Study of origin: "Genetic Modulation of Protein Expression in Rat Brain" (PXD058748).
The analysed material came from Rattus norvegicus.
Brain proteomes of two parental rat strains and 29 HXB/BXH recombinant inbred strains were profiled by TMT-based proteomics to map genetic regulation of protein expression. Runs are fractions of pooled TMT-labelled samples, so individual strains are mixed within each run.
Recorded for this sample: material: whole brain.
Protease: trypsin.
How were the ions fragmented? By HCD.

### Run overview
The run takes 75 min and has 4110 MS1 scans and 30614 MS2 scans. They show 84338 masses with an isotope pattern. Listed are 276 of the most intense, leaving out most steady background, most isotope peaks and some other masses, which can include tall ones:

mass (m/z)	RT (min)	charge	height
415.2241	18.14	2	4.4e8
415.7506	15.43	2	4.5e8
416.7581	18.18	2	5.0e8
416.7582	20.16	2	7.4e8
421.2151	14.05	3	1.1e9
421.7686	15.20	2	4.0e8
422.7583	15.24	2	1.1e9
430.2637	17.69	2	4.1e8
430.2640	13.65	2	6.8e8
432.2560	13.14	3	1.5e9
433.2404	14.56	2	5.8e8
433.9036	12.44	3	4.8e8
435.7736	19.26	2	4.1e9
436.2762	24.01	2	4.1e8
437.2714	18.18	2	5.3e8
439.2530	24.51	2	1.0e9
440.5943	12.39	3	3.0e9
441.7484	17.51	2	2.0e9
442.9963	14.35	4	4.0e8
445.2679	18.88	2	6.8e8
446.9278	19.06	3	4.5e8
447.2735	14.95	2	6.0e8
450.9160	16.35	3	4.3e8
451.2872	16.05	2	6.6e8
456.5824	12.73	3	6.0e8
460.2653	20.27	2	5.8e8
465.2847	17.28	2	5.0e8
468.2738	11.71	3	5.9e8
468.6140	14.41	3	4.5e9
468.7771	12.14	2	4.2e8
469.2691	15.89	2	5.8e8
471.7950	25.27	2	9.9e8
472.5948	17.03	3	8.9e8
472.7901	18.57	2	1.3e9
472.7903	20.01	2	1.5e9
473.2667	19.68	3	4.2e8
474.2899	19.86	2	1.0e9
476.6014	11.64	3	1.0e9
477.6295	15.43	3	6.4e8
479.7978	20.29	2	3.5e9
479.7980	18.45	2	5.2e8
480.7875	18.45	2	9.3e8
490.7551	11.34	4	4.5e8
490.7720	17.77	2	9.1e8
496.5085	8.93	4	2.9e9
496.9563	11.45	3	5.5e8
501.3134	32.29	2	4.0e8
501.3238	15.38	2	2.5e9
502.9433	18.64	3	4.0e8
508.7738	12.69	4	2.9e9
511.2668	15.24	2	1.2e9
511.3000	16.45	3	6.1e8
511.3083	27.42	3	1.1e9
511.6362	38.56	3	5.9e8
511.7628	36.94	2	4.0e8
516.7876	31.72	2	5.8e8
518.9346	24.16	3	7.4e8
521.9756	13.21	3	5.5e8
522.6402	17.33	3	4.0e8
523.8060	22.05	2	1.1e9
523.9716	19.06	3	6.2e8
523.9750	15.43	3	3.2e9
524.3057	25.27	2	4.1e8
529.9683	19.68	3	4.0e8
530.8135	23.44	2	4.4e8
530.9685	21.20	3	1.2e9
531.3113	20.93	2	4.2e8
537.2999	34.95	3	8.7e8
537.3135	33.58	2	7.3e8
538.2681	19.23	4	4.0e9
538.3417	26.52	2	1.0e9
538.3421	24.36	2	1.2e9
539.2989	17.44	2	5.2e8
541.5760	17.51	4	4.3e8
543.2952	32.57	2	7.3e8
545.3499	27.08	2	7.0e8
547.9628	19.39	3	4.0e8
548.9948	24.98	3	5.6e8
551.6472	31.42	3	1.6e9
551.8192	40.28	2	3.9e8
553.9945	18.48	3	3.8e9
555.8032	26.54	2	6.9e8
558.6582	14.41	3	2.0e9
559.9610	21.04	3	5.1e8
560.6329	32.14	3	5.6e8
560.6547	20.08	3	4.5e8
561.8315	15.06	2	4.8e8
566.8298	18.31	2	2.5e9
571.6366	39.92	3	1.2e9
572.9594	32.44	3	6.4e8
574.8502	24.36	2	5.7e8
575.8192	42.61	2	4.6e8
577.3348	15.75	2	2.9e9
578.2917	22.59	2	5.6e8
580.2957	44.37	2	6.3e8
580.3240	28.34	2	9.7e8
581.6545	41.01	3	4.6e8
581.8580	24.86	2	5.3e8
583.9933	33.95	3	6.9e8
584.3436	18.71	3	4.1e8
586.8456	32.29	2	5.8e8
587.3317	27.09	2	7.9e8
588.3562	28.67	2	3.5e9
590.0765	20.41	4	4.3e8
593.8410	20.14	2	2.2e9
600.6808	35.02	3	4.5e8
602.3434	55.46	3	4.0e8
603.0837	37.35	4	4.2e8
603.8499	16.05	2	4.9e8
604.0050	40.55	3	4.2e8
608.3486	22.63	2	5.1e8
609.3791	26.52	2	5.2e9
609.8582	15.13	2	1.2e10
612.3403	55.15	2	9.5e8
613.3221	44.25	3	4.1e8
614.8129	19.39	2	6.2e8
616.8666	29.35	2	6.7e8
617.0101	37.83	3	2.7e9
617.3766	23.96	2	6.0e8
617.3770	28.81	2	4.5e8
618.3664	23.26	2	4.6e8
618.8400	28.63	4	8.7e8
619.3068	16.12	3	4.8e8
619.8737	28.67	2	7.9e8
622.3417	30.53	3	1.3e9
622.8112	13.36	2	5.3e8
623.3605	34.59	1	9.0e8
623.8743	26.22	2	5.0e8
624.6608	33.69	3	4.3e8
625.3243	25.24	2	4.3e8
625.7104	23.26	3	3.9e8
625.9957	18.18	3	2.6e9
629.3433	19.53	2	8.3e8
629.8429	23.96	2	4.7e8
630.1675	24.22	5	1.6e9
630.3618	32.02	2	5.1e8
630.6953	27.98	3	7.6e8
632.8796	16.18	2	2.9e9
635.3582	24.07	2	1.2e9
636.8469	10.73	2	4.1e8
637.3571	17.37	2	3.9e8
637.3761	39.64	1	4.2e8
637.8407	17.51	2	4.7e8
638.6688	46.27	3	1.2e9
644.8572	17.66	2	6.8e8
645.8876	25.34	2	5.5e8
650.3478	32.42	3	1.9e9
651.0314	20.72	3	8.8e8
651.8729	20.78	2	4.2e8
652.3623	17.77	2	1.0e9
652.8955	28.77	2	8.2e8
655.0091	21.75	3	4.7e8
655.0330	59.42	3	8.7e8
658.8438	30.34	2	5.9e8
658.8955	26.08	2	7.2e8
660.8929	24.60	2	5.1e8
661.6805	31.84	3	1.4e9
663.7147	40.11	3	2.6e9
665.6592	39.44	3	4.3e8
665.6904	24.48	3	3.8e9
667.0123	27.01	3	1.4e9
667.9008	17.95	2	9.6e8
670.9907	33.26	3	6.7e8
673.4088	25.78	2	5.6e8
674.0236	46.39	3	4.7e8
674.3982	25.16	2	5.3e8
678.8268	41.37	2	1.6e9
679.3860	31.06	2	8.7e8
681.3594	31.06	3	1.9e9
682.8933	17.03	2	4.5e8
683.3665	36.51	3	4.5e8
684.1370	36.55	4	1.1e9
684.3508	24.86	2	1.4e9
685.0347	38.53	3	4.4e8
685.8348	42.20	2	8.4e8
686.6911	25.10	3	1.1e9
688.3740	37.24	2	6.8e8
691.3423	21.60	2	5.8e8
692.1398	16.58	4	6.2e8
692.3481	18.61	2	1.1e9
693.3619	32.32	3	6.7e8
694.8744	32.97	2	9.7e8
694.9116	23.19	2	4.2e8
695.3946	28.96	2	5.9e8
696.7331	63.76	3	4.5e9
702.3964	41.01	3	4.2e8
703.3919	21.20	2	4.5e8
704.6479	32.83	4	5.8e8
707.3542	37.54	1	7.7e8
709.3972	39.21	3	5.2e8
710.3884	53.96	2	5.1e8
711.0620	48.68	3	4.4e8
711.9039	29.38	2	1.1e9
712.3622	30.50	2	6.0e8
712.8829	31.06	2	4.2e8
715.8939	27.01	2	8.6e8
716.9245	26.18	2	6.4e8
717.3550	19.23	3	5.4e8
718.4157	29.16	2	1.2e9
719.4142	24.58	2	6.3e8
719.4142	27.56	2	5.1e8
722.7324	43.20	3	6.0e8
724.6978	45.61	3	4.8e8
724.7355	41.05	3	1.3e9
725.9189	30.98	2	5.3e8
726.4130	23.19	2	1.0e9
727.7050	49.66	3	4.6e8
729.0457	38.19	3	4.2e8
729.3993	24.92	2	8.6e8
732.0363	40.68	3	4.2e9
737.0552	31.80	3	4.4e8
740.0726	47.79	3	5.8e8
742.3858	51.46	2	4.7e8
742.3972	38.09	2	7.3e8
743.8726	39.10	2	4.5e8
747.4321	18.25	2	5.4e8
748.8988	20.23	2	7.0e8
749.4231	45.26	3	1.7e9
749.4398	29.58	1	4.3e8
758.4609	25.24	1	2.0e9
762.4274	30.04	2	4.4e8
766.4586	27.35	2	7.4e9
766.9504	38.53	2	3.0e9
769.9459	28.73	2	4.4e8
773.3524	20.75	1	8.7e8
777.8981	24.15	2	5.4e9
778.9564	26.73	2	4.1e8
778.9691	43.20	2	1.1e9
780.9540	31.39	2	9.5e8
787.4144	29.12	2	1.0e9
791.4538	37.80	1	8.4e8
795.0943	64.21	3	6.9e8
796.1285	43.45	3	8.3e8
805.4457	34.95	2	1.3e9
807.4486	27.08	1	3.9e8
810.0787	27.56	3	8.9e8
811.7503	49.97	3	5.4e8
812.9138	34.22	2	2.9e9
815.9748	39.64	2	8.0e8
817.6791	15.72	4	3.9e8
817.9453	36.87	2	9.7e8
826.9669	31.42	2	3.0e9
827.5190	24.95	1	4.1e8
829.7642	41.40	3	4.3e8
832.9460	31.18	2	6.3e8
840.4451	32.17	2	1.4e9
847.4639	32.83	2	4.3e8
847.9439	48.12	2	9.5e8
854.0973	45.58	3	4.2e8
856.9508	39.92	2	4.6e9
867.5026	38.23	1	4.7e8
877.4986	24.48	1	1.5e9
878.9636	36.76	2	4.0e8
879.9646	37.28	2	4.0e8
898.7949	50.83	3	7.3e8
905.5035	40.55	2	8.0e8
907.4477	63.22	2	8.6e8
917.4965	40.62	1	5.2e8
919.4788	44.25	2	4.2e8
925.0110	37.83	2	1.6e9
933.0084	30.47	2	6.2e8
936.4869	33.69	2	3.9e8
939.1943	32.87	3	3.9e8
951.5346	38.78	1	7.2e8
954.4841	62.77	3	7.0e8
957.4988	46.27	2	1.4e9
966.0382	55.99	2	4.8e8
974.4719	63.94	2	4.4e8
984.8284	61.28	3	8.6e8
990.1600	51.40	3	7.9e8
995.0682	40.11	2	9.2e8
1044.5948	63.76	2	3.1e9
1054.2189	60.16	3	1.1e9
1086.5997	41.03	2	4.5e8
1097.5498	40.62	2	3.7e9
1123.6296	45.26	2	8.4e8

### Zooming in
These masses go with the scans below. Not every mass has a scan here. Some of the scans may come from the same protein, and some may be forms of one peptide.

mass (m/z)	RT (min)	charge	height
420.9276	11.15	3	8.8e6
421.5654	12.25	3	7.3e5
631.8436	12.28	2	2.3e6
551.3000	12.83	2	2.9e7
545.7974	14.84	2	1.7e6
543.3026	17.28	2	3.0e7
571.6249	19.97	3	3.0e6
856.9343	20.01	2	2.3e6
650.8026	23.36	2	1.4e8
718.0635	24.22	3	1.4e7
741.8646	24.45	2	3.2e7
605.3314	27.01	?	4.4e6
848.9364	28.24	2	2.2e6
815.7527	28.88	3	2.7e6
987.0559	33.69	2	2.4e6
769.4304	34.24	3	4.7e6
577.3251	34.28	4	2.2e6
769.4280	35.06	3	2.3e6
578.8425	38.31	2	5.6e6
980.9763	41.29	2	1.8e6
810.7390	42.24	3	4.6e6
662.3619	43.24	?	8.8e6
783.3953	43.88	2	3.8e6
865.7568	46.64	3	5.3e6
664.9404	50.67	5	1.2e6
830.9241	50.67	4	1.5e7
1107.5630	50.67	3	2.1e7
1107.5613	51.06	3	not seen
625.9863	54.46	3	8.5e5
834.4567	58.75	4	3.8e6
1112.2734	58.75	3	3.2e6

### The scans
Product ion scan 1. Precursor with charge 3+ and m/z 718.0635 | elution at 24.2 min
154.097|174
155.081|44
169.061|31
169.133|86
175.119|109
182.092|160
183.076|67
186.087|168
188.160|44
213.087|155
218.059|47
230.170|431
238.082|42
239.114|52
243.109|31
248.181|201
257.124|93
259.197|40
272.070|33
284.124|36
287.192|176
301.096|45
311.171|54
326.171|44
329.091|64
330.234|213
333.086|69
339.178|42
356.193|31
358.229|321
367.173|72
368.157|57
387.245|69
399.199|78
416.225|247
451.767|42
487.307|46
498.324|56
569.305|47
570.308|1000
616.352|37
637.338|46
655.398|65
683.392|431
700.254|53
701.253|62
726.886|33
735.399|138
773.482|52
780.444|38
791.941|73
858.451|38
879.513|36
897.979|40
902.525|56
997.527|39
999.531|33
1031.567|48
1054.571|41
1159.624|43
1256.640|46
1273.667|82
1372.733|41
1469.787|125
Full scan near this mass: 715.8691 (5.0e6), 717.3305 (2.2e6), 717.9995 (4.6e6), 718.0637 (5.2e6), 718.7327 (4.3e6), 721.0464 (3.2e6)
Peptide matches: {"(+229.16)-GAPDLPVNQEEK(+229.16)PGSR": "confident, 99%"}
Peaks accounted for: y1+ = 175.119, y4+ = 416.225, y5+ = 773.482, y5++ = 387.245, y6+ = 902.525, y6++ = 451.767, y7+ = 1031.567, y8+ = 1159.624, y9+ = 1273.667, y9++ = 637.338, y10+ = 1372.733, y11+ = 1469.787, y11++ = 735.399, y12++ = 791.941, y14++ = 897.979, b1+ = 287.192, b2+ = 358.229, b4+ = 570.308, b5+ = 683.392, b6+ = 780.444, b7+ = 879.513, y4-NH3+ = 399.199, y9-NH3+ = 1256.640, y11-NH3++ = 726.886, a1+ = 259.197, a2+ = 330.234, a5+ = 655.398, internal PG = 155.081, internal PD = 213.087, internal NQ = 243.109, internal APD = 284.124, internal PVN = 311.171, internal PDL = 326.171, internal EK(+229.16) = 487.307, internal EEK(+229.16) = 616.352, whole tag = 230.170

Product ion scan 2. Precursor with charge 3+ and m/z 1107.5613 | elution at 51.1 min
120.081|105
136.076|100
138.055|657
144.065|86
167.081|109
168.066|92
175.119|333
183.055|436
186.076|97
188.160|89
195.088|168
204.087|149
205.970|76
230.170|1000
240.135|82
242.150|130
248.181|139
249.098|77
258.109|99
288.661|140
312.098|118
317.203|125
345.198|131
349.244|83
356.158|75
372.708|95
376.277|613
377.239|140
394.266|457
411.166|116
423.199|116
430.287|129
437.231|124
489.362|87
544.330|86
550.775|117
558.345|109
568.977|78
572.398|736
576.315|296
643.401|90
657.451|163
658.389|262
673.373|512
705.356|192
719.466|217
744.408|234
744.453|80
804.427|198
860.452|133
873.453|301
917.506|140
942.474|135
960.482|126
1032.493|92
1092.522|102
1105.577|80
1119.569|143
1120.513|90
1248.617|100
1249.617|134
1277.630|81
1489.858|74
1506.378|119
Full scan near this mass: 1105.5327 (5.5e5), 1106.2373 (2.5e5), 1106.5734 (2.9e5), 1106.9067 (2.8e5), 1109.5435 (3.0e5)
Peptide matches: {"(+229.16)-SLQDAESC(+57.02)AATLQEPAAGEDQSLFPVK(+229.16)": "probable, 90%"}
Peaks accounted for: y1+ = 376.277, y3+ = 572.398, y4+ = 719.466, b1+ = 317.203, b2+ = 430.287, b3+ = 558.345, b4+ = 673.373, b5+ = 744.408, b6+ = 873.453, b7+ = 960.482, b8+ = 1120.513, b7-H2O+ = 942.474, a8+ = 1092.522, internal PAA = 240.135, internal AGE = 258.109, imm F = 120.081, whole tag = 230.170

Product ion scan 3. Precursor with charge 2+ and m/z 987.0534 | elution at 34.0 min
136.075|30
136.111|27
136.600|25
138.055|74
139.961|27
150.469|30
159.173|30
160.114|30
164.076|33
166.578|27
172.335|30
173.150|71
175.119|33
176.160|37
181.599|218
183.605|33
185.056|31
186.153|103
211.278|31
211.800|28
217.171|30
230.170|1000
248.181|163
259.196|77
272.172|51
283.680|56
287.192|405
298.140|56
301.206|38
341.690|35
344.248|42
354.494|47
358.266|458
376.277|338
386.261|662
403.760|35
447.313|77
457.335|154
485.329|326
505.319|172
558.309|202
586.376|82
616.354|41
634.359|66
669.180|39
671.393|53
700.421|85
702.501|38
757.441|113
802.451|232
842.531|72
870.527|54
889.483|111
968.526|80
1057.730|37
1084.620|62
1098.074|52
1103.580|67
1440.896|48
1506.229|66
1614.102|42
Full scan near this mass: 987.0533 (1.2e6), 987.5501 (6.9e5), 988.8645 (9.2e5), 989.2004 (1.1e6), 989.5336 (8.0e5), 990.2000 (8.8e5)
Peptide matches: {"(+229.16)-GVVTNGLDVSPAEEK(+229.16)": "confident, 99%"}
Peaks accounted for: y1+ = 376.277, y2+ = 505.319, y3+ = 634.359, y5+ = 802.451, y6+ = 889.483, y8+ = 1103.580, b1+ = 287.192, b2+ = 386.261, b3+ = 485.329, b4+ = 586.376, b5+ = 700.421, b6+ = 757.441, b7+ = 870.527, b9+ = 1084.620, y3-H2O+ = 616.354, b8-NH3+ = 968.526, a1+ = 259.196, a2+ = 358.266, a3+ = 457.335, a7+ = 842.531, internal PAE = 298.140, whole tag = 230.170

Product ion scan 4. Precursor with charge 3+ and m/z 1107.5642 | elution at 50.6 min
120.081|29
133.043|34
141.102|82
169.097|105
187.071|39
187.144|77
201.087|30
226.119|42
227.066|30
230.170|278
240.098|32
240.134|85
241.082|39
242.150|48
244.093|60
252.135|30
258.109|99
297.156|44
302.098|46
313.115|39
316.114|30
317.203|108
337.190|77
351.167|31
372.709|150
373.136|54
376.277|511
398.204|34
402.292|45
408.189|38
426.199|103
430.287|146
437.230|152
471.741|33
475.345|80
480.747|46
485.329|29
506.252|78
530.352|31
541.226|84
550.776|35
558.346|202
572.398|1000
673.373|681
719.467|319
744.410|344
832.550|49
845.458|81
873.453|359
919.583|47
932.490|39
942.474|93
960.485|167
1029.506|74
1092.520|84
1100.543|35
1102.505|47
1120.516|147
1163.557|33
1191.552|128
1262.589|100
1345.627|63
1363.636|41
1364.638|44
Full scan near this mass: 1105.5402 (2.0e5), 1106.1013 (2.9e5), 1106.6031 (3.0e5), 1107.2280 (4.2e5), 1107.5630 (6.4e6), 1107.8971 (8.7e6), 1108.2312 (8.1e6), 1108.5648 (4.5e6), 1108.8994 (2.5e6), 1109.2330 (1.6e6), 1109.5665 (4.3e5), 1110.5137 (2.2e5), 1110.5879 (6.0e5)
The same precursor as scan 2 and at about the same time. Recurring here: scan 2's b4+, b5+, b6+, b7+, b8+, y1+, y3+ and y4+.
Peptide matches: {"(+229.16)-SLQDAESC(+57.02)AATLQEPAAGEDQSLFPVK(+229.16)": "confident, 99%"}
Peaks accounted for: y1+ = 376.277, y2+ = 475.345, y3+ = 572.398, y4+ = 719.467, y5+ = 832.550, y6+ = 919.583, b1+ = 317.203, b2+ = 430.287, b3+ = 558.346, b4+ = 673.373, b5+ = 744.410, b6+ = 873.453, b7+ = 960.485, b8+ = 1120.516, b9+ = 1191.552, b10+ = 1262.589, b11+ = 1363.636, b7-H2O+ = 942.474, b8-H2O+ = 1102.505, b11-H2O+ = 1345.627, a2+ = 402.292, a3+ = 530.352, a6+ = 845.458, a7+ = 932.490, a8+ = 1092.520, a9+ = 1163.557, internal PA-CO = 141.102, internal PA = 169.097, internal DA = 187.071, internal AE = 201.087, internal QE-H2O = 240.098, internal PAA = 240.134, internal LQ = 242.150, internal QD = 244.093, internal QE = 258.109, internal PAAG = 297.156, internal GED = 302.098, internal DAE = 316.114, internal EDQ = 373.136, internal QEPA = 426.199, internal PAAGED = 541.226, imm F = 120.081, imm C(cam) = 133.043, whole tag = 230.170, b11+ isotope = 1364.638

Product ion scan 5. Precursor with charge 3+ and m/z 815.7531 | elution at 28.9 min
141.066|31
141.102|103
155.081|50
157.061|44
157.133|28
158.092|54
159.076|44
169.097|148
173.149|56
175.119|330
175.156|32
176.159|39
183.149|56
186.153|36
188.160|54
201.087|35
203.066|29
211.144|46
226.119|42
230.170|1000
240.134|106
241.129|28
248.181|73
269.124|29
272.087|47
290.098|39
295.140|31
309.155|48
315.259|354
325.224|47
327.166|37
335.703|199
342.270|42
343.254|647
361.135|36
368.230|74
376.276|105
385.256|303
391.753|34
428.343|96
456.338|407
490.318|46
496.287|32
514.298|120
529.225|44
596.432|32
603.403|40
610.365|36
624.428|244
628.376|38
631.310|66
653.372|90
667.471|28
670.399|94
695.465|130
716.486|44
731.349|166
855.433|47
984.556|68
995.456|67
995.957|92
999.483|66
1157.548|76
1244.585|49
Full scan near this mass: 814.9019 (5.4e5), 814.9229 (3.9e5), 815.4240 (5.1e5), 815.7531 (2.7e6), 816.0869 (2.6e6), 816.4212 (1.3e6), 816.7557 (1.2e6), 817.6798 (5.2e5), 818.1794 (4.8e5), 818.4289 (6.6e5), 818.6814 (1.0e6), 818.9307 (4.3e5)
Peptide matches: {"(+229.16)-LLPAASSDAESGTGSSDREPLR": "probable, 90%"}
Peaks accounted for: y1+ = 175.119, y3+ = 385.256, y4+ = 514.298, y5+ = 670.399, y5++ = 335.703, y12++ = 631.310, y14++ = 731.349, y20++ = 995.456, b1+ = 343.254, b2+ = 456.338, b4+ = 624.428, b5+ = 695.465, b8+ = 984.556, y1-NH3+ = 158.092, y3-NH3+ = 368.230, y4-H2O+ = 496.287, y5-NH3+ = 653.372, y7-NH3+ = 855.433, y9-NH3+ = 999.483, y11-NH3+ = 1157.548, y12-NH3+ = 1244.585, a1+ = 315.259, a2+ = 428.343, a4+ = 596.432, a5+ = 667.471, internal AS-H2O = 141.066, internal PA-CO = 141.102, internal AS = 159.076, internal PA = 169.097, internal LP-CO = 183.149, internal AE = 201.087, internal SD = 203.066, internal LP = 211.144, internal PAA = 240.134, internal SSD-H2O = 272.087, internal SSD = 290.098, internal PAAS = 327.166, internal ASSD = 361.135, internal PAASSD = 529.225, whole tag = 230.170, y20++ isotope = 995.957

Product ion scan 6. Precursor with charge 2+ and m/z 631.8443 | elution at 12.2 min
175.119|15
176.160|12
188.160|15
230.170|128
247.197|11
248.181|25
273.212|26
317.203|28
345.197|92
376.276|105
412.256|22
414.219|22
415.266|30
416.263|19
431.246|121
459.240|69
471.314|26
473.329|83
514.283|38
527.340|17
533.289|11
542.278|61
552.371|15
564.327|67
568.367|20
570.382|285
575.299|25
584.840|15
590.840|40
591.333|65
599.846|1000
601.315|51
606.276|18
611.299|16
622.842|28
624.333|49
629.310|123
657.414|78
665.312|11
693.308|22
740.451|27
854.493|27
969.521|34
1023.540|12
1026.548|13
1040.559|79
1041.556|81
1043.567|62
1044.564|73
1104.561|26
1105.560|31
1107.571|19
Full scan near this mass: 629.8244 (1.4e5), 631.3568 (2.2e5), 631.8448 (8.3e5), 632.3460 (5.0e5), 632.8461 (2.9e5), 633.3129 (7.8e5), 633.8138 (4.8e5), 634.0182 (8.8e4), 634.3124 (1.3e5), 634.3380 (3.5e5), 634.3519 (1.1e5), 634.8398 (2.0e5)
Peptide matches: {"(+229.16)-DNM(+15.99)SPPK(+229.16)": "confident, 99%"}
Peaks accounted for: y1+ = 376.276, y2+ = 473.329, y3+ = 570.382, y4+ = 657.414, b1+ = 345.197, b2+ = 459.240, b3+ = 606.276, b4+ = 693.308, y3-H2O+ = 552.371, y5-CH4SO+ = 740.451, y6-CH4SO+ = 854.493, b3-CH4SO+ = 542.278, b4-CH4SO+ = 629.310, a1+ = 317.203, a2+ = 431.246, a4+ = 665.312, precursor-CH4SO++ = 599.846, precursor-H2O++ = 622.842, whole tag = 230.170

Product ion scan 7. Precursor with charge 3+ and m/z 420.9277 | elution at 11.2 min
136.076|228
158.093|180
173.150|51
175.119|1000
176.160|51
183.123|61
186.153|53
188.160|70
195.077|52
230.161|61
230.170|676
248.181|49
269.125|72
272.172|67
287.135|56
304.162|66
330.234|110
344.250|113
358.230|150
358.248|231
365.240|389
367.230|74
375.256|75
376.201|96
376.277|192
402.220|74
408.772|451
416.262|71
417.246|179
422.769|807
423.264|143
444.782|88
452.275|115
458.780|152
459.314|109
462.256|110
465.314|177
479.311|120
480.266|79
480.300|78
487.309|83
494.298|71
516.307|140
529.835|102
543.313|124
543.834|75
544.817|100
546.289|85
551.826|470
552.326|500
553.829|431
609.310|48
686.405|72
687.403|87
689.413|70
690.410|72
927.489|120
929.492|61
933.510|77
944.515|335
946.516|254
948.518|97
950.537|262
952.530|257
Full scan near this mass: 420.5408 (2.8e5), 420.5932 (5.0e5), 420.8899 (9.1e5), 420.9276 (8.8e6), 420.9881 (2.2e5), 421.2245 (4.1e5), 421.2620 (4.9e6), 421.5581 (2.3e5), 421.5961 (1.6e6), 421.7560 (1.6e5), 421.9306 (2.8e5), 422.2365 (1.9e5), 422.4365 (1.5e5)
Peptide matches: {"(+229.16)-AGK(+229.16)ELER": "confident, 98%"}
Peaks accounted for: y1+ = 175.119, y2+ = 304.162, y3+ = 417.246, y4+ = 546.289, y5++ = 452.275, b2+ = 358.230, b3++ = 358.248, b4++ = 422.769, b5++ = 479.311, b6++ = 543.834, y1-NH3+ = 158.093, y2-NH3+ = 287.135, a2+ = 330.234, whole tag = 230.170

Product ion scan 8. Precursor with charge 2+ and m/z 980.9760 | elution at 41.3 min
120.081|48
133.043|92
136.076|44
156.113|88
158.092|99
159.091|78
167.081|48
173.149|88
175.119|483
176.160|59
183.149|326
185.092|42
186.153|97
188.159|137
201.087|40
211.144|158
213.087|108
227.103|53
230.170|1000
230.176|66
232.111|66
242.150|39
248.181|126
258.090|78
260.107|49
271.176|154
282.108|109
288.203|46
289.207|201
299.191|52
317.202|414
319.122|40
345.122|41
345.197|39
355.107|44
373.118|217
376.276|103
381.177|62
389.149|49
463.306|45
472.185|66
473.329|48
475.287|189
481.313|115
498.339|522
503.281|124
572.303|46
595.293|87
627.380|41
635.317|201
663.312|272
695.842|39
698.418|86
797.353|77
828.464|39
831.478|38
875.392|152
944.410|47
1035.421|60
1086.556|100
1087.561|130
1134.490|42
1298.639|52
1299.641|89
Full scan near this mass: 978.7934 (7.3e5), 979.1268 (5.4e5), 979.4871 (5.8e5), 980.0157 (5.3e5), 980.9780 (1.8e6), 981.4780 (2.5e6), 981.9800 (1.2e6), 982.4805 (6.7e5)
Peptide matches: {"(+229.16)-SWC(+57.02)PDC(+57.02)VEAEPIIR": "confident, 99%"}
Peaks accounted for: y1+ = 175.119, y2+ = 288.203, y4+ = 498.339, y5+ = 627.380, y6+ = 698.418, y9+ = 1086.556, y11+ = 1298.639, b1+ = 317.202, b2+ = 503.281, b3+ = 663.312, b5+ = 875.392, b6+ = 1035.421, b7+ = 1134.490, y1-NH3+ = 158.092, y2-NH3+ = 271.176, y4-NH3+ = 481.313, a1+ = 289.207, a2+ = 475.287, a3+ = 635.317, internal PI-CO = 183.149, internal PD-CO = 185.092, internal EA = 201.087, internal PI = 211.144, internal PD = 213.087, internal EP = 227.103, internal C(+57.02)V-CO = 232.111, internal C(+57.02)P = 258.090, internal C(+57.02)V = 260.107, internal C(+57.02)PD = 373.118, internal C(+57.02)VE = 389.149, internal PDC(+57.02)V = 472.185, imm C(cam) = 133.043, imm W = 159.091, whole tag = 230.170, y9+ isotope = 1087.561

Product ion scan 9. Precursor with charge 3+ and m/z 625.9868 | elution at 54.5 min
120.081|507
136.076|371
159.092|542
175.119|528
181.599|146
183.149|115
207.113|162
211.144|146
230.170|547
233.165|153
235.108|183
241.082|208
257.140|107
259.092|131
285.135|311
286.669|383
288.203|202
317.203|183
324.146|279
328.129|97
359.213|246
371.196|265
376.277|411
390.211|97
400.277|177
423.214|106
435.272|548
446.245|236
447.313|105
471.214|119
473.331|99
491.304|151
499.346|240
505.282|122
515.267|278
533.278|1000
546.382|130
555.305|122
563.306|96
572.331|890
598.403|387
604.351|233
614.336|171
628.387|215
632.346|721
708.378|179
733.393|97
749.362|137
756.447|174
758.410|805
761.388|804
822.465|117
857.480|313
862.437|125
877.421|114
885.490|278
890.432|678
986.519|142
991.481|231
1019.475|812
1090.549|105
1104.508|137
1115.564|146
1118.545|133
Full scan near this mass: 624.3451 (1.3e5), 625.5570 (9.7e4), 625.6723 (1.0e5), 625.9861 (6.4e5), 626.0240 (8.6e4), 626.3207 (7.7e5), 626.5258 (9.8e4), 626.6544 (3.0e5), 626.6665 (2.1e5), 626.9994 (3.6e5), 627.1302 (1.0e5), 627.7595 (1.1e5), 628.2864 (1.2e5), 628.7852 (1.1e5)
Peptide matches: {"(+229.16)-ESSVEEEVWHFLR": "confident, 99%"}
Peaks accounted for: y1+ = 175.119, y2+ = 288.203, y3+ = 435.272, y4+ = 572.331, y4++ = 286.669, y5+ = 758.410, y6+ = 857.480, y7+ = 986.519, y8+ = 1115.564, b1+ = 359.213, b2+ = 446.245, b3+ = 533.278, b4+ = 632.346, b5+ = 761.388, b6+ = 890.432, b7+ = 1019.475, b8+ = 1118.545, y4-NH3+ = 555.305, y5-NH3++ = 371.196, b3-H2O+ = 515.267, b4-H2O+ = 614.336, a3+ = 505.282, a4+ = 604.351, a5+ = 733.393, a6+ = 862.437, a7+ = 991.481, a8+ = 1090.549, internal EE-H2O = 241.082, internal HF-CO = 257.140, internal EE = 259.092, internal HF = 285.135, internal WH = 324.146, internal VWH = 423.214, internal WHF = 471.214, imm F = 120.081, imm W = 159.092, whole tag = 230.170

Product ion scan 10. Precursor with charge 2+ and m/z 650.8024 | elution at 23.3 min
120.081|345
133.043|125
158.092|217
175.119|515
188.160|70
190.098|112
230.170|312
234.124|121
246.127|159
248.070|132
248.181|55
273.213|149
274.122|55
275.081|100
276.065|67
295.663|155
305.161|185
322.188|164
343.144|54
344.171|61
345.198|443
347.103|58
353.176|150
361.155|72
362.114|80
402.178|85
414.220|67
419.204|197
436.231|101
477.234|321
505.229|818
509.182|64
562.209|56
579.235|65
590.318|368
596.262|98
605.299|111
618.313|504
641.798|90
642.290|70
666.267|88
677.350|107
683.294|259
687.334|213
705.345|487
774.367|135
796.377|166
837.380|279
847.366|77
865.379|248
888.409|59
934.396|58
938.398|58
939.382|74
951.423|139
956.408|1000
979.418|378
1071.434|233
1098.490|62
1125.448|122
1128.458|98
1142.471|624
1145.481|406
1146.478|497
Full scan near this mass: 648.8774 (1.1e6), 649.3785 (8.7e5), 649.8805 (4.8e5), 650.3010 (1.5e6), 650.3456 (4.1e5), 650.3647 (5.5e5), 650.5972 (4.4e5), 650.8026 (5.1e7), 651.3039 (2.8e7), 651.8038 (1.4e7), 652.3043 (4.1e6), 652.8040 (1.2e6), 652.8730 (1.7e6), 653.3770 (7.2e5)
Peptide matches: {"(+229.16)-DC(+57.02)ISC(+57.02)NFR": "confident, 99%"}
Peaks accounted for: y1+ = 175.119, y2+ = 322.188, y3+ = 436.231, y4+ = 596.262, y5+ = 683.294, y6+ = 796.377, y7+ = 956.408, b1+ = 345.198, b2+ = 505.229, b3+ = 618.313, b4+ = 705.345, b5+ = 865.379, b6+ = 979.418, y1-NH3+ = 158.092, y2-NH3+ = 305.161, y3-NH3+ = 419.204, y4-NH3+ = 579.235, y5-NH3+ = 666.267, y7-H2O+ = 938.398, y7-NH3+ = 939.382, b4-H2O+ = 687.334, b5-H2O+ = 847.366, a2+ = 477.234, a3+ = 590.318, a4+ = 677.350, a5+ = 837.380, a6+ = 951.423, precursor-H2O++ = 641.798, precursor-NH3++ = 642.290, internal C(+57.02)I-CO = 246.127, internal SC(+57.02) = 248.070, internal C(+57.02)I = 274.122, internal C(+57.02)N = 275.081, internal C(+57.02)IS-H2O = 343.144, internal C(+57.02)IS = 361.155, internal SC(+57.02)N = 362.114, internal SC(+57.02)NF = 509.182, imm F = 120.081, imm C(cam) = 133.043, whole tag = 230.170

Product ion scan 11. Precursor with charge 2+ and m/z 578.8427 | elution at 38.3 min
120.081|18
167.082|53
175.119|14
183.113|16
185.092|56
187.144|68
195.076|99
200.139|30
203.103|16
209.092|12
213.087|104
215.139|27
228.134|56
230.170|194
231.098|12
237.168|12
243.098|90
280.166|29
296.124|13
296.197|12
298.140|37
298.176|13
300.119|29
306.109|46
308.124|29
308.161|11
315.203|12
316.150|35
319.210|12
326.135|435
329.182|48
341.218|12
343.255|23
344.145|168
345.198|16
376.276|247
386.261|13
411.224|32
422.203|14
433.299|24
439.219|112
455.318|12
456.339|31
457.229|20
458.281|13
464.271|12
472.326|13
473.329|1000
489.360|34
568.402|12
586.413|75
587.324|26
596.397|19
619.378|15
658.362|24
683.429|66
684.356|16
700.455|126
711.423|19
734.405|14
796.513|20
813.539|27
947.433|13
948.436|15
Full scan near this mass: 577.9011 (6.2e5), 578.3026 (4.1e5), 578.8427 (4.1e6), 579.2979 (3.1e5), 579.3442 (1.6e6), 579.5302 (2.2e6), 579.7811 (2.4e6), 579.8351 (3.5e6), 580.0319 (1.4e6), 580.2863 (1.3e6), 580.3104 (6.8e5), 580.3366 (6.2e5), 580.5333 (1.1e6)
Peptide matches: {"(+42.01)-AETLNLPK(+229.16)": "confident, 99%"}
Peaks accounted for: y1+ = 376.276, y2+ = 473.329, y3+ = 586.413, y4+ = 700.455, y5+ = 813.539, b2+ = 243.098, b3+ = 344.145, b4+ = 457.229, b6+ = 684.356, y2-H2O+ = 455.318, y3-H2O+ = 568.402, y4-NH3+ = 683.429, y5-NH3+ = 796.513, b3-H2O+ = 326.135, b4-H2O+ = 439.219, a3+ = 316.150, internal TL-CO = 187.144, internal LN-CO = 200.139, internal ET-CO = 203.103, internal ET-H2O = 213.087, internal TL = 215.139, internal LN = 228.134, internal ET = 231.098, internal TLN = 329.182, internal LNL = 341.218, whole tag = 230.170

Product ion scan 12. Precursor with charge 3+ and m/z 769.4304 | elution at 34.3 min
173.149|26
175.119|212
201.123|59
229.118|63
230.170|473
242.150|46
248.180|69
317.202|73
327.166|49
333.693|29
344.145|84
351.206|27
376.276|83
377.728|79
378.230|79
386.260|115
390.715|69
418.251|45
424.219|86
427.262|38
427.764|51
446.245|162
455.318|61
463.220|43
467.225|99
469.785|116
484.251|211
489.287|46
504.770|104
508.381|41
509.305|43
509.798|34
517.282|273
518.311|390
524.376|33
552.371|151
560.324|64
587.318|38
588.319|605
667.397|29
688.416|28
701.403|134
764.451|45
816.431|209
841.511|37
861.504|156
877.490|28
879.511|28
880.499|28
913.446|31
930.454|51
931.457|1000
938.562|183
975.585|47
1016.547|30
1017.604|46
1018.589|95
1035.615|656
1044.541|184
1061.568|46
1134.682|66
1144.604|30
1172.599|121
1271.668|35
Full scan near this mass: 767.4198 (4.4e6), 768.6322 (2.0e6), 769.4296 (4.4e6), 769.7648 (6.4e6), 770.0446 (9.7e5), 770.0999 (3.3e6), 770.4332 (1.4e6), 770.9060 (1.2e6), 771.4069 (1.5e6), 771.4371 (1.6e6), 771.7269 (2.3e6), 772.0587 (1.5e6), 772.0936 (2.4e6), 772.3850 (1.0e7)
Peptide matches: {"(+229.16)-SEAALDDLQVPPK(+229.16)PPDR": "confident, 99%"}
Peaks accounted for: y1+ = 175.119, y4+ = 484.251, y5+ = 841.511, y6+ = 938.562, y6++ = 469.785, y7+ = 1035.615, y7++ = 518.311, y8+ = 1134.682, y10++ = 688.416, b1+ = 317.202, b2+ = 446.245, b3+ = 517.282, b4+ = 588.319, b5+ = 701.403, b6+ = 816.431, b7+ = 931.457, b8+ = 1044.541, b9+ = 1172.599, b10+ = 1271.668, y4-NH3+ = 467.225, y7-H2O+ = 1017.604, y7-NH3+ = 1018.589, y7-H2O++ = 509.305, y7-NH3++ = 509.798, b7-H2O+ = 913.446, a2+ = 418.251, a3+ = 489.287, a4+ = 560.324, a8+ = 1016.547, a9+ = 1144.604, internal LD-CO = 201.123, internal LD = 229.118, internal LQ = 242.150, internal LDD = 344.145, internal PK(+229.16) = 455.318, internal PPK(+229.16) = 552.371, internal K(+229.16)PPD = 667.397, internal PK(+229.16)PPD = 764.451, internal PPK(+229.16)PPD = 861.504, whole tag = 230.170

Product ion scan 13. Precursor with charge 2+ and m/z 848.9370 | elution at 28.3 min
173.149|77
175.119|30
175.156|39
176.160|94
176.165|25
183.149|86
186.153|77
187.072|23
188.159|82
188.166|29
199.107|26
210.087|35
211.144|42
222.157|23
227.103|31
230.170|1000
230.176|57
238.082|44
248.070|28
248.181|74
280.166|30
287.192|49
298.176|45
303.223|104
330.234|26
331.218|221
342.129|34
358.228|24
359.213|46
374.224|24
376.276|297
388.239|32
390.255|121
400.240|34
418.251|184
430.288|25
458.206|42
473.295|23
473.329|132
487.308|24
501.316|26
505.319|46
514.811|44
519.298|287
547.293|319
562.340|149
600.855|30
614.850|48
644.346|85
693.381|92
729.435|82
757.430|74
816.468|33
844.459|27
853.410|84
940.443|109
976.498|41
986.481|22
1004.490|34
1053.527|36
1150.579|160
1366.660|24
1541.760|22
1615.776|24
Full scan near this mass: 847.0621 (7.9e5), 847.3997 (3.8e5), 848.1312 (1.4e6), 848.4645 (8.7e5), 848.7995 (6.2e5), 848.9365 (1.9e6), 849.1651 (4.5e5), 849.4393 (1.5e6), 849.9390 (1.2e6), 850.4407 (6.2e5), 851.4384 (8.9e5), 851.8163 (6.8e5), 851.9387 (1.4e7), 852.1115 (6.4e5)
Peptide matches: {"(+229.16)-TSEPLSC(+57.02)MGEK(+229.16)": "confident, 99%"}
Peaks accounted for: y1+ = 376.276, y2+ = 505.319, y3+ = 562.340, y4+ = 693.381, y5+ = 853.410, y6+ = 940.443, y7+ = 1053.527, y8+ = 1150.579, y10+ = 1366.660, b1+ = 331.218, b2+ = 418.251, b3+ = 547.293, b4+ = 644.346, b5+ = 757.430, b6+ = 844.459, b7+ = 1004.490, y2-H2O+ = 487.308, b2-H2O+ = 400.240, b7-H2O+ = 986.481, a1+ = 303.223, a2+ = 390.255, a3+ = 519.298, a5+ = 729.435, a6+ = 816.468, a7+ = 976.498, internal PL-CO = 183.149, internal GE = 187.072, internal EP-CO = 199.107, internal PL = 211.144, internal EP = 227.103, internal SC(+57.02) = 248.070, internal PLS-H2O = 280.166, internal PLS = 298.176, internal PLSC(+57.02) = 458.206, whole tag = 230.170

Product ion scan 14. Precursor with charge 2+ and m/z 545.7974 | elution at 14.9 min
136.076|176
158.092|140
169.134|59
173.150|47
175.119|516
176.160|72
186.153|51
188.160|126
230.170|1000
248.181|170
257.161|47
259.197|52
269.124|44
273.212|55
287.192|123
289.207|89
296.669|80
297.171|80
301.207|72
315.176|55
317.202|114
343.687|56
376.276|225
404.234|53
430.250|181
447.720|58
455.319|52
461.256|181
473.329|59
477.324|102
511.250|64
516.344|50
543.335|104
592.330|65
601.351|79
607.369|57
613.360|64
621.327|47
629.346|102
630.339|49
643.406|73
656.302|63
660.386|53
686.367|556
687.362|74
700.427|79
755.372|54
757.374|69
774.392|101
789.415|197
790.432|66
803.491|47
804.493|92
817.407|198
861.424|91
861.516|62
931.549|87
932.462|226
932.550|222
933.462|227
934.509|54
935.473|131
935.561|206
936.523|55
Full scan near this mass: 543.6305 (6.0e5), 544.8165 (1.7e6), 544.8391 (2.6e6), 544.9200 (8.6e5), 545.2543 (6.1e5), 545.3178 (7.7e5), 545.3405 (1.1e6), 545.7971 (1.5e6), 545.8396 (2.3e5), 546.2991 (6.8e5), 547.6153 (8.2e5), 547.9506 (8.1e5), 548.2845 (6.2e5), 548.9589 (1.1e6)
Peptide matches: {"(+229.16)-SSGPAGMVR": "confident, 99%"}
Peaks accounted for: y1+ = 175.119, y6+ = 630.339, y7+ = 687.362, y8+ = 774.392, b1+ = 317.202, b2+ = 404.234, b3+ = 461.256, b5+ = 629.346, b6+ = 686.367, b7+ = 817.407, y1-NH3+ = 158.092, y2-NH3+ = 257.161, y8-NH3+ = 757.374, a1+ = 289.207, a5+ = 601.351, a7+ = 789.415, whole tag = 230.170

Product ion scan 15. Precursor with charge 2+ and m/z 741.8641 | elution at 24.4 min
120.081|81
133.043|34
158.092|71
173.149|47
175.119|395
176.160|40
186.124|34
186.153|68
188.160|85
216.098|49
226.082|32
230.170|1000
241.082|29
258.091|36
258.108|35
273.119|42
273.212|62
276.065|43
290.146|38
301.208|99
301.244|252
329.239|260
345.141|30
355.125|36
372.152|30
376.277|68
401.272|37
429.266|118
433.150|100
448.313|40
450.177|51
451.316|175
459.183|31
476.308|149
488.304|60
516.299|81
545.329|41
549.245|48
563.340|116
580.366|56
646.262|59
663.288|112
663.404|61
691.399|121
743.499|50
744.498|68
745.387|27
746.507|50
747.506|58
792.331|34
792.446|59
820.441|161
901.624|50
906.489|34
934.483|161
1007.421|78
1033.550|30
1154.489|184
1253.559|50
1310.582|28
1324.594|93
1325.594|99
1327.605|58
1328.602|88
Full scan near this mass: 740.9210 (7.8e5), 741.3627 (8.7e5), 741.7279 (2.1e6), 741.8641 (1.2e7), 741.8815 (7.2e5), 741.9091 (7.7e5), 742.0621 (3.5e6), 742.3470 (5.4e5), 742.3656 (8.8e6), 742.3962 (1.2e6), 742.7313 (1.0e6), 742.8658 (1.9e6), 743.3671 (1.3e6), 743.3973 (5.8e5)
Peptide matches: {"(+229.16)-VFSQENVC(+57.02)DR": "confident, 99%"}
Peaks accounted for: y1+ = 175.119, y2+ = 290.146, y3+ = 450.177, y4+ = 549.245, y5+ = 663.288, y6+ = 792.331, y8+ = 1007.421, y9+ = 1154.489, b1+ = 329.239, b2+ = 476.308, b3+ = 563.340, b4+ = 691.399, b5+ = 820.441, b6+ = 934.483, b7+ = 1033.550, y1-NH3+ = 158.092, y2-NH3+ = 273.119, y3-NH3+ = 433.150, y5-NH3+ = 646.262, b3-H2O+ = 545.329, a1+ = 301.244, a2+ = 448.313, a4+ = 663.404, a5+ = 792.446, a6+ = 906.489, internal SQ = 216.098, internal QE = 258.108, internal C(+57.02)D = 276.065, internal SQE = 345.141, internal QEN = 372.152, internal SQEN = 459.183, imm F = 120.081, imm C(cam) = 133.043, whole tag = 230.170

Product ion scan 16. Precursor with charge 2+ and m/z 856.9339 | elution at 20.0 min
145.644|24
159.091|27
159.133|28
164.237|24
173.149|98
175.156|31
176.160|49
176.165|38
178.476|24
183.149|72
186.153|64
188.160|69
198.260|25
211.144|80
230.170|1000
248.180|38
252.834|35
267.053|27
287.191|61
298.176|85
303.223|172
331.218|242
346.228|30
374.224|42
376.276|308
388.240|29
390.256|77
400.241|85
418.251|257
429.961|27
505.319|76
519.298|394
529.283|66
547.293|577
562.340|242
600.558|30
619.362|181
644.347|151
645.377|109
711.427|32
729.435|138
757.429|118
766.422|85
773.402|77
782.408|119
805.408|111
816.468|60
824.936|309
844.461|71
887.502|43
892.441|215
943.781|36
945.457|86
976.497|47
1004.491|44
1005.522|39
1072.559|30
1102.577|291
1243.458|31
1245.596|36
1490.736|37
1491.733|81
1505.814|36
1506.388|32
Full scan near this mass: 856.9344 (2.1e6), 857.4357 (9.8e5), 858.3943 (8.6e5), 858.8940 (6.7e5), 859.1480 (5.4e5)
Relative to scan 13, the neutral mass is about 15.99 Da heavier. Shared peaks include that scan's b3+, b4+, b5+, b6+, b7+, y1+, y2+ and y3+.
Peptide matches: {"(+229.16)-TSEPLSC(+57.02)M(+15.99)GEK(+229.16)": "confident, 99%"}
Peaks accounted for: y1+ = 376.276, y2+ = 505.319, y3+ = 562.340, b1+ = 331.218, b2+ = 418.251, b3+ = 547.293, b4+ = 644.347, b5+ = 757.429, b6+ = 844.461, b7+ = 1004.491, y4-CH4SO+ = 645.377, y5-CH4SO+ = 805.408, y6-CH4SO+ = 892.441, y7-CH4SO+ = 1005.522, y8-CH4SO+ = 1102.577, b2-H2O+ = 400.241, b3-H2O+ = 529.283, a1+ = 303.223, a2+ = 390.256, a3+ = 519.298, a5+ = 729.435, a6+ = 816.468, a7+ = 976.497, precursor-CH4SO++ = 824.936, internal PL-CO = 183.149, internal PL = 211.144, internal PLS = 298.176, whole tag = 230.170

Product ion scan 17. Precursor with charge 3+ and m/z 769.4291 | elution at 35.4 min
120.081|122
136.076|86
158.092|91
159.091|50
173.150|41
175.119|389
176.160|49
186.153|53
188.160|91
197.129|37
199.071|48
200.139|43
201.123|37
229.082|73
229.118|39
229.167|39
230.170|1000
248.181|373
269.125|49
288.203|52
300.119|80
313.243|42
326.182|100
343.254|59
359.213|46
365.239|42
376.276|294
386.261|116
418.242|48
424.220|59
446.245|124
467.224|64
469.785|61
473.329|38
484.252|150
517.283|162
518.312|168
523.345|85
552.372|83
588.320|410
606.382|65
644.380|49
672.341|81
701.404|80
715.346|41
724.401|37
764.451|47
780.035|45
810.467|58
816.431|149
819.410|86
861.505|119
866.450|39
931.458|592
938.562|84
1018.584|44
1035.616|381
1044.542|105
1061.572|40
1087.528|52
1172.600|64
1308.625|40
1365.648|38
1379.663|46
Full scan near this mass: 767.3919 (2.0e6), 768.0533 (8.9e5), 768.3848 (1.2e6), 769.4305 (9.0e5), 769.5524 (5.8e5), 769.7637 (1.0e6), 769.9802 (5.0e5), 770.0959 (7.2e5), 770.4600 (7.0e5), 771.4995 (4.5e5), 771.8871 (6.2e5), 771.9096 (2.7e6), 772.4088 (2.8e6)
Same precursor as scan 12. Recurring here: that scan's b8+, b9+, y1+, y4+, y6+, y6++, y7+ and y7++.
Peptide matches: {"(+229.16)-SEAALDDLQVPPK(+229.16)PPDR": "confident, 99%"}
Peaks accounted for: y1+ = 175.119, y4+ = 484.252, y6+ = 938.562, y6++ = 469.785, y7+ = 1035.616, y7++ = 518.312, b2+ = 446.245, b3+ = 517.283, b4+ = 588.320, b5+ = 701.404, b6+ = 816.431, b7+ = 931.458, b8+ = 1044.542, b9+ = 1172.600, y1-NH3+ = 158.092, y4-NH3+ = 467.224, y7-NH3+ = 1018.584, internal VP = 197.129, internal LD-CO = 201.123, internal LD = 229.118, internal PPK(+229.16) = 552.372, internal PK(+229.16)PPD = 764.451, internal PPK(+229.16)PPD = 861.505, whole tag = 230.170

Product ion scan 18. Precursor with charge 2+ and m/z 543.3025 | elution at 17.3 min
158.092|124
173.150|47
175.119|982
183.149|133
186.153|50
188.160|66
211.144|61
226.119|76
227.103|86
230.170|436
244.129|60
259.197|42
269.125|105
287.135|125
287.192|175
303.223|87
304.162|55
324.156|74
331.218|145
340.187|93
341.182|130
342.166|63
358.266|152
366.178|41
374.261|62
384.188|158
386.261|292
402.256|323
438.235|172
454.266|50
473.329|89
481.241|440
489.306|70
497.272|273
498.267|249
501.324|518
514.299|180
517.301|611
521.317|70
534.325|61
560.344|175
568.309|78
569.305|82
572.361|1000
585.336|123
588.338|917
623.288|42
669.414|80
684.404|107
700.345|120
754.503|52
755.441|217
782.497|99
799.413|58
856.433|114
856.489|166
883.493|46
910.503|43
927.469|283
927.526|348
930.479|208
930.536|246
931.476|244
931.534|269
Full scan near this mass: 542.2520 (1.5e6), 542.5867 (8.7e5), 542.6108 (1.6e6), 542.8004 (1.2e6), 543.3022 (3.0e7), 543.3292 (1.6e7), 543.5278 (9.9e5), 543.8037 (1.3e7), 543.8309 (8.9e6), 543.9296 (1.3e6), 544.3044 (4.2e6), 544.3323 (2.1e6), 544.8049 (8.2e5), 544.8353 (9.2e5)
Peptide matches: {"(+229.16)-GVMAPPER": "confident, 99%"}
Peaks accounted for: y1+ = 175.119, y2+ = 304.162, y4+ = 498.267, y5+ = 569.305, y6+ = 700.345, y7+ = 799.413, b1+ = 287.192, b2+ = 386.261, b3+ = 517.301, b4+ = 588.338, y1-NH3+ = 158.092, y2-NH3+ = 287.135, y3-NH3+ = 384.188, y4-NH3+ = 481.241, y6-NH3++ = 342.166, a1+ = 259.197, a2+ = 358.266, a3+ = 489.306, a4+ = 560.344, internal PPE = 324.156, whole tag = 230.170
Apparently also in the isolation window: (+229.16)-TAVAPIER, 2+, precursor 543.33. Ions: b2+ = 402.256, b3+ = 501.324, y4+ = 514.299, b4+ = 572.361, y5+ = 585.336, b5+ = 669.414, y6+ = 684.404, y7+ = 755.441, b6+ = 782.497

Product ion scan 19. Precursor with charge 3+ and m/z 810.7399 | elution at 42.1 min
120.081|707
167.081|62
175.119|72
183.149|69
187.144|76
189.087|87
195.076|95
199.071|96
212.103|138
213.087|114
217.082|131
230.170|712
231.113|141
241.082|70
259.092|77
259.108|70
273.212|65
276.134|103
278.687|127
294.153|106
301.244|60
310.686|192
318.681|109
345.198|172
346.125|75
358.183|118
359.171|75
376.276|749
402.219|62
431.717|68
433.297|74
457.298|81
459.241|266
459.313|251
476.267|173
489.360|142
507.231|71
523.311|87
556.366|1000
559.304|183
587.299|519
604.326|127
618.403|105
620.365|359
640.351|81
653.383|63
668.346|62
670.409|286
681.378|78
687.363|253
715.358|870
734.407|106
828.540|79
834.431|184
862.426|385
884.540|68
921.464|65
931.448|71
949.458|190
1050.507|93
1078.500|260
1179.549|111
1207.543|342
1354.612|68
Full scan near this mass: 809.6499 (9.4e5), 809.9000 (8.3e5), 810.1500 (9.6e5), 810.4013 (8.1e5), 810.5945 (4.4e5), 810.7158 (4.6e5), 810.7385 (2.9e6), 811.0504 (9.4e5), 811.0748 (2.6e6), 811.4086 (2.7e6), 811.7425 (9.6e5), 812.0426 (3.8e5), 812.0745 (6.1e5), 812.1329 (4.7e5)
Peptide matches: {"(+229.16)-DGGQQFSEEFQTLNPM(+15.99)K(+229.16)": "confident, 99%"}
Peaks accounted for: y1+ = 376.276, y2+ = 523.311, y3+ = 620.365, y3++ = 310.686, y4+ = 734.407, b1+ = 345.198, b2+ = 402.219, b3+ = 459.241, b4+ = 587.299, b5+ = 715.358, b6+ = 862.426, b7+ = 949.458, b8+ = 1078.500, b9+ = 1207.543, b10+ = 1354.612, y2-CH4SO+ = 459.313, y3-CH4SO+ = 556.366, y3-CH4SO++ = 278.687, y4-CH4SO+ = 670.409, y6-CH4SO+ = 884.540, y9-NH3++ = 668.346, b7-H2O+ = 931.448, a4+ = 559.304, a5+ = 687.363, a6+ = 834.431, a7+ = 921.464, a8+ = 1050.507, a9+ = 1179.549, internal SE-CO = 189.087, internal SE-H2O = 199.071, internal NP = 212.103, internal SE = 217.082, internal EE-H2O = 241.082, internal EE = 259.092, internal QF = 276.134, internal SEE = 346.125, imm F = 120.081, whole tag = 230.170

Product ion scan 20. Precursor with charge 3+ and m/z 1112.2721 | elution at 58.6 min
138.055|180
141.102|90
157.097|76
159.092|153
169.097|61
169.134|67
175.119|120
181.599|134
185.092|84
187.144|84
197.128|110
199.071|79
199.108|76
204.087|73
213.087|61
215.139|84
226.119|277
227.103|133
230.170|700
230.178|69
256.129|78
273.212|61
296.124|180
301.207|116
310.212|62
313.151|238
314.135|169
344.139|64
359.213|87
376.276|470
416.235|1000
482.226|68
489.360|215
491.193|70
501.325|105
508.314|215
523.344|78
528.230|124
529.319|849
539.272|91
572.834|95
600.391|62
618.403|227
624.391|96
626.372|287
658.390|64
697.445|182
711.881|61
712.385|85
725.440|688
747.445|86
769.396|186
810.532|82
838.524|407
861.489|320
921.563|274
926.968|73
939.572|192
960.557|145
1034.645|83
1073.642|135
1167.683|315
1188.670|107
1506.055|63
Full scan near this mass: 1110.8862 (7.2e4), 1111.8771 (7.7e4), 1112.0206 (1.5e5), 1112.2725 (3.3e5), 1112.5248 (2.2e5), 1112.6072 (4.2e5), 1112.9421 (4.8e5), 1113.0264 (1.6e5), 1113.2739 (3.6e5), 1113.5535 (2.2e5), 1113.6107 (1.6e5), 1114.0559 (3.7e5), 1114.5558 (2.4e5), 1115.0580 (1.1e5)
Peptide matches: {"(+229.16)-ADLPVITIDPASPQSPESVDLVNEELK(+229.16)": "confident, 99%"}
Peaks accounted for: y1+ = 376.276, y2+ = 489.360, y3+ = 618.403, y4+ = 747.445, y5+ = 861.489, y6+ = 960.557, y7+ = 1073.642, y8+ = 1188.670, b1+ = 301.207, b2+ = 416.235, b3+ = 529.319, b4+ = 626.372, b5+ = 725.440, b6+ = 838.524, b7+ = 939.572, b9+ = 1167.683, y3-H2O+ = 600.391, b7-H2O+ = 921.563, b8-H2O+ = 1034.645, a1+ = 273.212, a3+ = 501.325, a5+ = 697.445, a6+ = 810.532, internal PA-CO = 141.102, internal SP-CO = 157.097, internal PA = 169.097, internal PV-CO = 169.134, internal SP = 185.092, internal IT-CO = 187.144, internal PV = 197.128, internal PE-CO = 199.108, internal DP = 213.087, internal IT = 215.139, internal PQ = 226.119, internal PE = 227.103, internal PAS = 256.129, internal SPE-H2O = 296.124, internal LPV = 310.212, internal SPQ = 313.151, internal SPE = 314.135, internal PESVD = 528.230, whole tag = 230.170

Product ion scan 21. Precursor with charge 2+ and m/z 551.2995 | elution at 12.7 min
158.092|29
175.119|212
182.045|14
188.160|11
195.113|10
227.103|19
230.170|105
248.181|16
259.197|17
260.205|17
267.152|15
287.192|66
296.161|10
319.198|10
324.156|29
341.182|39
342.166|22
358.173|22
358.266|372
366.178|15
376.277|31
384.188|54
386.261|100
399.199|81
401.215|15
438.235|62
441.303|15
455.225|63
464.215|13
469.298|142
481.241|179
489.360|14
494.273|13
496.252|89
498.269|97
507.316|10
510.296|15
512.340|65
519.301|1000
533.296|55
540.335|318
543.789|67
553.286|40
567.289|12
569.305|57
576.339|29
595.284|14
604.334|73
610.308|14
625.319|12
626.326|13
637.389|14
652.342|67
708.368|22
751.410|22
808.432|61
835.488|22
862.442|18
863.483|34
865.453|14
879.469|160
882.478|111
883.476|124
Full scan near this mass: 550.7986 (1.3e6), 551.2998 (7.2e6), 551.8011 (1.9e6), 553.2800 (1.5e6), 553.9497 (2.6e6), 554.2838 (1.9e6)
Relative to scan 18, this peptide measures about 15.99 Da heavier. Recurring here: that scan's b1+, b2+, y1+, y4+ and y5+. Moved by the same mass: that scan's b3+ to 533.296, b4+ to 604.334.
Peptide matches: {"(+229.16)-GVM(+15.99)APPER": "confident, 99%"}
Peaks accounted for: y1+ = 175.119, y3+ = 401.215, y4+ = 498.269, y5+ = 569.305, b1+ = 287.192, b2+ = 386.261, b3+ = 533.296, b4+ = 604.334, y1-NH3+ = 158.092, y3-NH3+ = 384.188, y4-NH3+ = 481.241, y6-CH4SO+ = 652.342, y7-CH4SO+ = 751.410, y7-H2O++ = 399.199, b3-CH4SO+ = 469.298, b4-CH4SO+ = 540.335, b5-CH4SO+ = 637.389, b7-CH4SO+ = 863.483, a1+ = 259.197, a2+ = 358.266, a4+ = 576.339, precursor-CH4SO++ = 519.301, internal PPE = 324.156, whole tag = 230.170

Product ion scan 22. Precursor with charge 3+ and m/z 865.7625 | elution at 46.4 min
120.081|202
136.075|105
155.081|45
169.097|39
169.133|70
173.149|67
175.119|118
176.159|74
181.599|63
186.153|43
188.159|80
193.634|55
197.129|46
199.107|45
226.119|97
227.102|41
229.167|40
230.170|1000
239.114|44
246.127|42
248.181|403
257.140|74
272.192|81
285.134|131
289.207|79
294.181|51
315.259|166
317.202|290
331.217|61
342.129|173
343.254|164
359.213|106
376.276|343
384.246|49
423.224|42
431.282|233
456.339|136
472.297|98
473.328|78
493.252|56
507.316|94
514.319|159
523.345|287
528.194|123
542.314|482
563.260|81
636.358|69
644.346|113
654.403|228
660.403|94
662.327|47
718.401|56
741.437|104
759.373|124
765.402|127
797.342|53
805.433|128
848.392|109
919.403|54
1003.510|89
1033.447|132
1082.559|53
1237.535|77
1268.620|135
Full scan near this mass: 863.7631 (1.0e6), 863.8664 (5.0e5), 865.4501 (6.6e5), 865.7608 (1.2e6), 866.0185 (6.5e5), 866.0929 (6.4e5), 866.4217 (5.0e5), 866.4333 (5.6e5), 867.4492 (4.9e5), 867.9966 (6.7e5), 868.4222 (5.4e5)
Peptide matches: {"(+229.16)-ILM(+15.99)DSPEDADIFHTEEMK(+229.16)": "confident, 99%"}
Peaks accounted for: y1+ = 376.276, y2+ = 507.316, y3+ = 636.358, y4+ = 765.402, y6+ = 1003.510, b1+ = 343.254, b2+ = 456.339, b4+ = 718.401, b5+ = 805.433, y6-H2O++ = 493.252, b4-CH4SO+ = 654.403, b5-CH4SO+ = 741.437, b8-CH4SO+ = 1082.559, b10-CH4SO+ = 1268.620, a1+ = 315.259, internal PED = 342.129, internal PEDAD = 528.194, imm F = 120.081, whole tag = 230.170

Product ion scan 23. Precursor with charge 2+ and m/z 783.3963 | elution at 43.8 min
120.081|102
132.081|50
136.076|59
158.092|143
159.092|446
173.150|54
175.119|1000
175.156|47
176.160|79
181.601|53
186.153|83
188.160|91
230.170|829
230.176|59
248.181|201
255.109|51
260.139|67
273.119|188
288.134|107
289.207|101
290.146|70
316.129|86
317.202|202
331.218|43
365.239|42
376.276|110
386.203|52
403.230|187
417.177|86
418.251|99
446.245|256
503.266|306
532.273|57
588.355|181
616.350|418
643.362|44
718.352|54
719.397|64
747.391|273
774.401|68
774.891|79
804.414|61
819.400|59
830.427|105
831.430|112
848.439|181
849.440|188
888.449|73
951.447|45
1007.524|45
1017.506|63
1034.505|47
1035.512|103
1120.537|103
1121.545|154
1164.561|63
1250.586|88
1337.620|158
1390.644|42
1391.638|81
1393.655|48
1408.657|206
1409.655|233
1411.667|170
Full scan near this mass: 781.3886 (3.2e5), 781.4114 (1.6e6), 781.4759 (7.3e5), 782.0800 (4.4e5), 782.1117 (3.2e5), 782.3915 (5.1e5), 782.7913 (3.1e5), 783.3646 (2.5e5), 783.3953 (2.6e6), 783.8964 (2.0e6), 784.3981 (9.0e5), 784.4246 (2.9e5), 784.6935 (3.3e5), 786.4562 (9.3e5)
Peptide matches: {"(+229.16)-SEGLMTWELDR": "confident, 99%"}
Peaks accounted for: y1+ = 175.119, y2+ = 290.146, y3+ = 403.230, y4+ = 532.273, y5+ = 718.352, y6+ = 819.400, y9+ = 1120.537, b1+ = 317.202, b2+ = 446.245, b3+ = 503.266, b4+ = 616.350, b5+ = 747.391, b6+ = 848.439, y1-NH3+ = 158.092, y2-NH3+ = 273.119, y3-NH3+ = 386.203, b6-H2O+ = 830.427, a1+ = 289.207, a2+ = 418.251, a4+ = 588.355, a5+ = 719.397, internal TW-CO = 260.139, internal TW = 288.134, internal WE = 316.129, internal TWE = 417.177, imm W = 159.092, whole tag = 230.170, b6-H2O+ isotope = 831.430, b6+ isotope = 849.440

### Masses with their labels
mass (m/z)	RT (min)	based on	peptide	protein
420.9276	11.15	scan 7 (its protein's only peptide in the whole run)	(+229.16)-AGK(+229.16)ELER	Vamp5 (rests on one peptide)
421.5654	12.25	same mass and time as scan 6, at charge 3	(+229.16)-DNM(+15.99)SPPK(+229.16)	Cracdl
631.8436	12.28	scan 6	(+229.16)-DNM(+15.99)SPPK(+229.16)	Cracdl
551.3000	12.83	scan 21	(+229.16)-GVM(+15.99)APPER	Cracdl
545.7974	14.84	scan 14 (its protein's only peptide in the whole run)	(+229.16)-SSGPAGMVR	Amer2 (rests on one peptide)
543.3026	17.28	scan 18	(+229.16)-GVMAPPER	Cracdl
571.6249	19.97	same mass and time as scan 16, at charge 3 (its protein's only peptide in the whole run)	(+229.16)-TSEPLSC(+57.02)M(+15.99)GEK(+229.16)	Nacad (rests on one peptide)
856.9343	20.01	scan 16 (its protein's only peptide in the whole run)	(+229.16)-TSEPLSC(+57.02)M(+15.99)GEK(+229.16)	Nacad (rests on one peptide)
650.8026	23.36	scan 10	(+229.16)-DC(+57.02)ISC(+57.02)NFR	Dpp10
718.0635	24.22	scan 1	(+229.16)-GAPDLPVNQEEK(+229.16)PGSR	Cracdl
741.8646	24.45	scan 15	(+229.16)-VFSQENVC(+57.02)DR	Cracdl
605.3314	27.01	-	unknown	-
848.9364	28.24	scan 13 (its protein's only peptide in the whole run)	(+229.16)-TSEPLSC(+57.02)MGEK(+229.16)	Nacad (rests on one peptide)
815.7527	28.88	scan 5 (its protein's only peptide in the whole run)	(+229.16)-LLPAASSDAESGTGSSDREPLR	Mtcl1 (rests on one peptide)
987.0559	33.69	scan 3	(+229.16)-GVVTNGLDVSPAEEK(+229.16)	Nefm
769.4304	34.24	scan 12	(+229.16)-SEAALDDLQVPPK(+229.16)PPDR	Cracdl
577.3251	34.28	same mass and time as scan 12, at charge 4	(+229.16)-SEAALDDLQVPPK(+229.16)PPDR	Cracdl
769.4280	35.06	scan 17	(+229.16)-SEAALDDLQVPPK(+229.16)PPDR	Cracdl
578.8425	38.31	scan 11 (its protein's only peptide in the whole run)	(+42.01)-AETLNLPK(+229.16)	Samd9 (rests on one peptide)
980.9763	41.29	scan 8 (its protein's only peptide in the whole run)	(+229.16)-SWC(+57.02)PDC(+57.02)VEAEPIIR	Txndc17 (rests on one peptide)
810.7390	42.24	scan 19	(+229.16)-DGGQQFSEEFQTLNPM(+15.99)K(+229.16)	Gstz1
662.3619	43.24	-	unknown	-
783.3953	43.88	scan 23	(+229.16)-SEGLMTWELDR	Pigs
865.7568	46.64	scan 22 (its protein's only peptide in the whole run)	(+229.16)-ILM(+15.99)DSPEDADIFHTEEMK(+229.16)	Prkab1 (rests on one peptide)
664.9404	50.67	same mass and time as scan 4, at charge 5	(+229.16)-SLQDAESC(+57.02)AATLQEPAAGEDQSLFPVK(+229.16)	Cracdl
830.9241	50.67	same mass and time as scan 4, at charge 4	(+229.16)-SLQDAESC(+57.02)AATLQEPAAGEDQSLFPVK(+229.16)	Cracdl
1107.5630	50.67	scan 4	(+229.16)-SLQDAESC(+57.02)AATLQEPAAGEDQSLFPVK(+229.16)	Cracdl
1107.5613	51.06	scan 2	(+229.16)-SLQDAESC(+57.02)AATLQEPAAGEDQSLFPVK(+229.16)	Cracdl
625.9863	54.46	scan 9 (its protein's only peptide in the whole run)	(+229.16)-ESSVEEEVWHFLR	a variant or close relative of Ppa2 (rests on one peptide)
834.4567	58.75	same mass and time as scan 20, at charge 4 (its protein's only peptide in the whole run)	(+229.16)-ADLPVITIDPASPQSPESVDLVNEELK(+229.16)	Slc9a1 (rests on one peptide)
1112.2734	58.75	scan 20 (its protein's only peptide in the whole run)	(+229.16)-ADLPVITIDPASPQSPESVDLVNEELK(+229.16)	Slc9a1 (rests on one peptide)

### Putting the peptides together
- Scans 1, 2, 4, 6, 12, 15, 17, 18 and 21: 6 peptides of CRACD like (Cracdl, A0A8I6AQQ3). These scans cover residues 138-147, 482-489, 496-502, 812-828, 851-877 and 1033-1048 of its 1160 residues.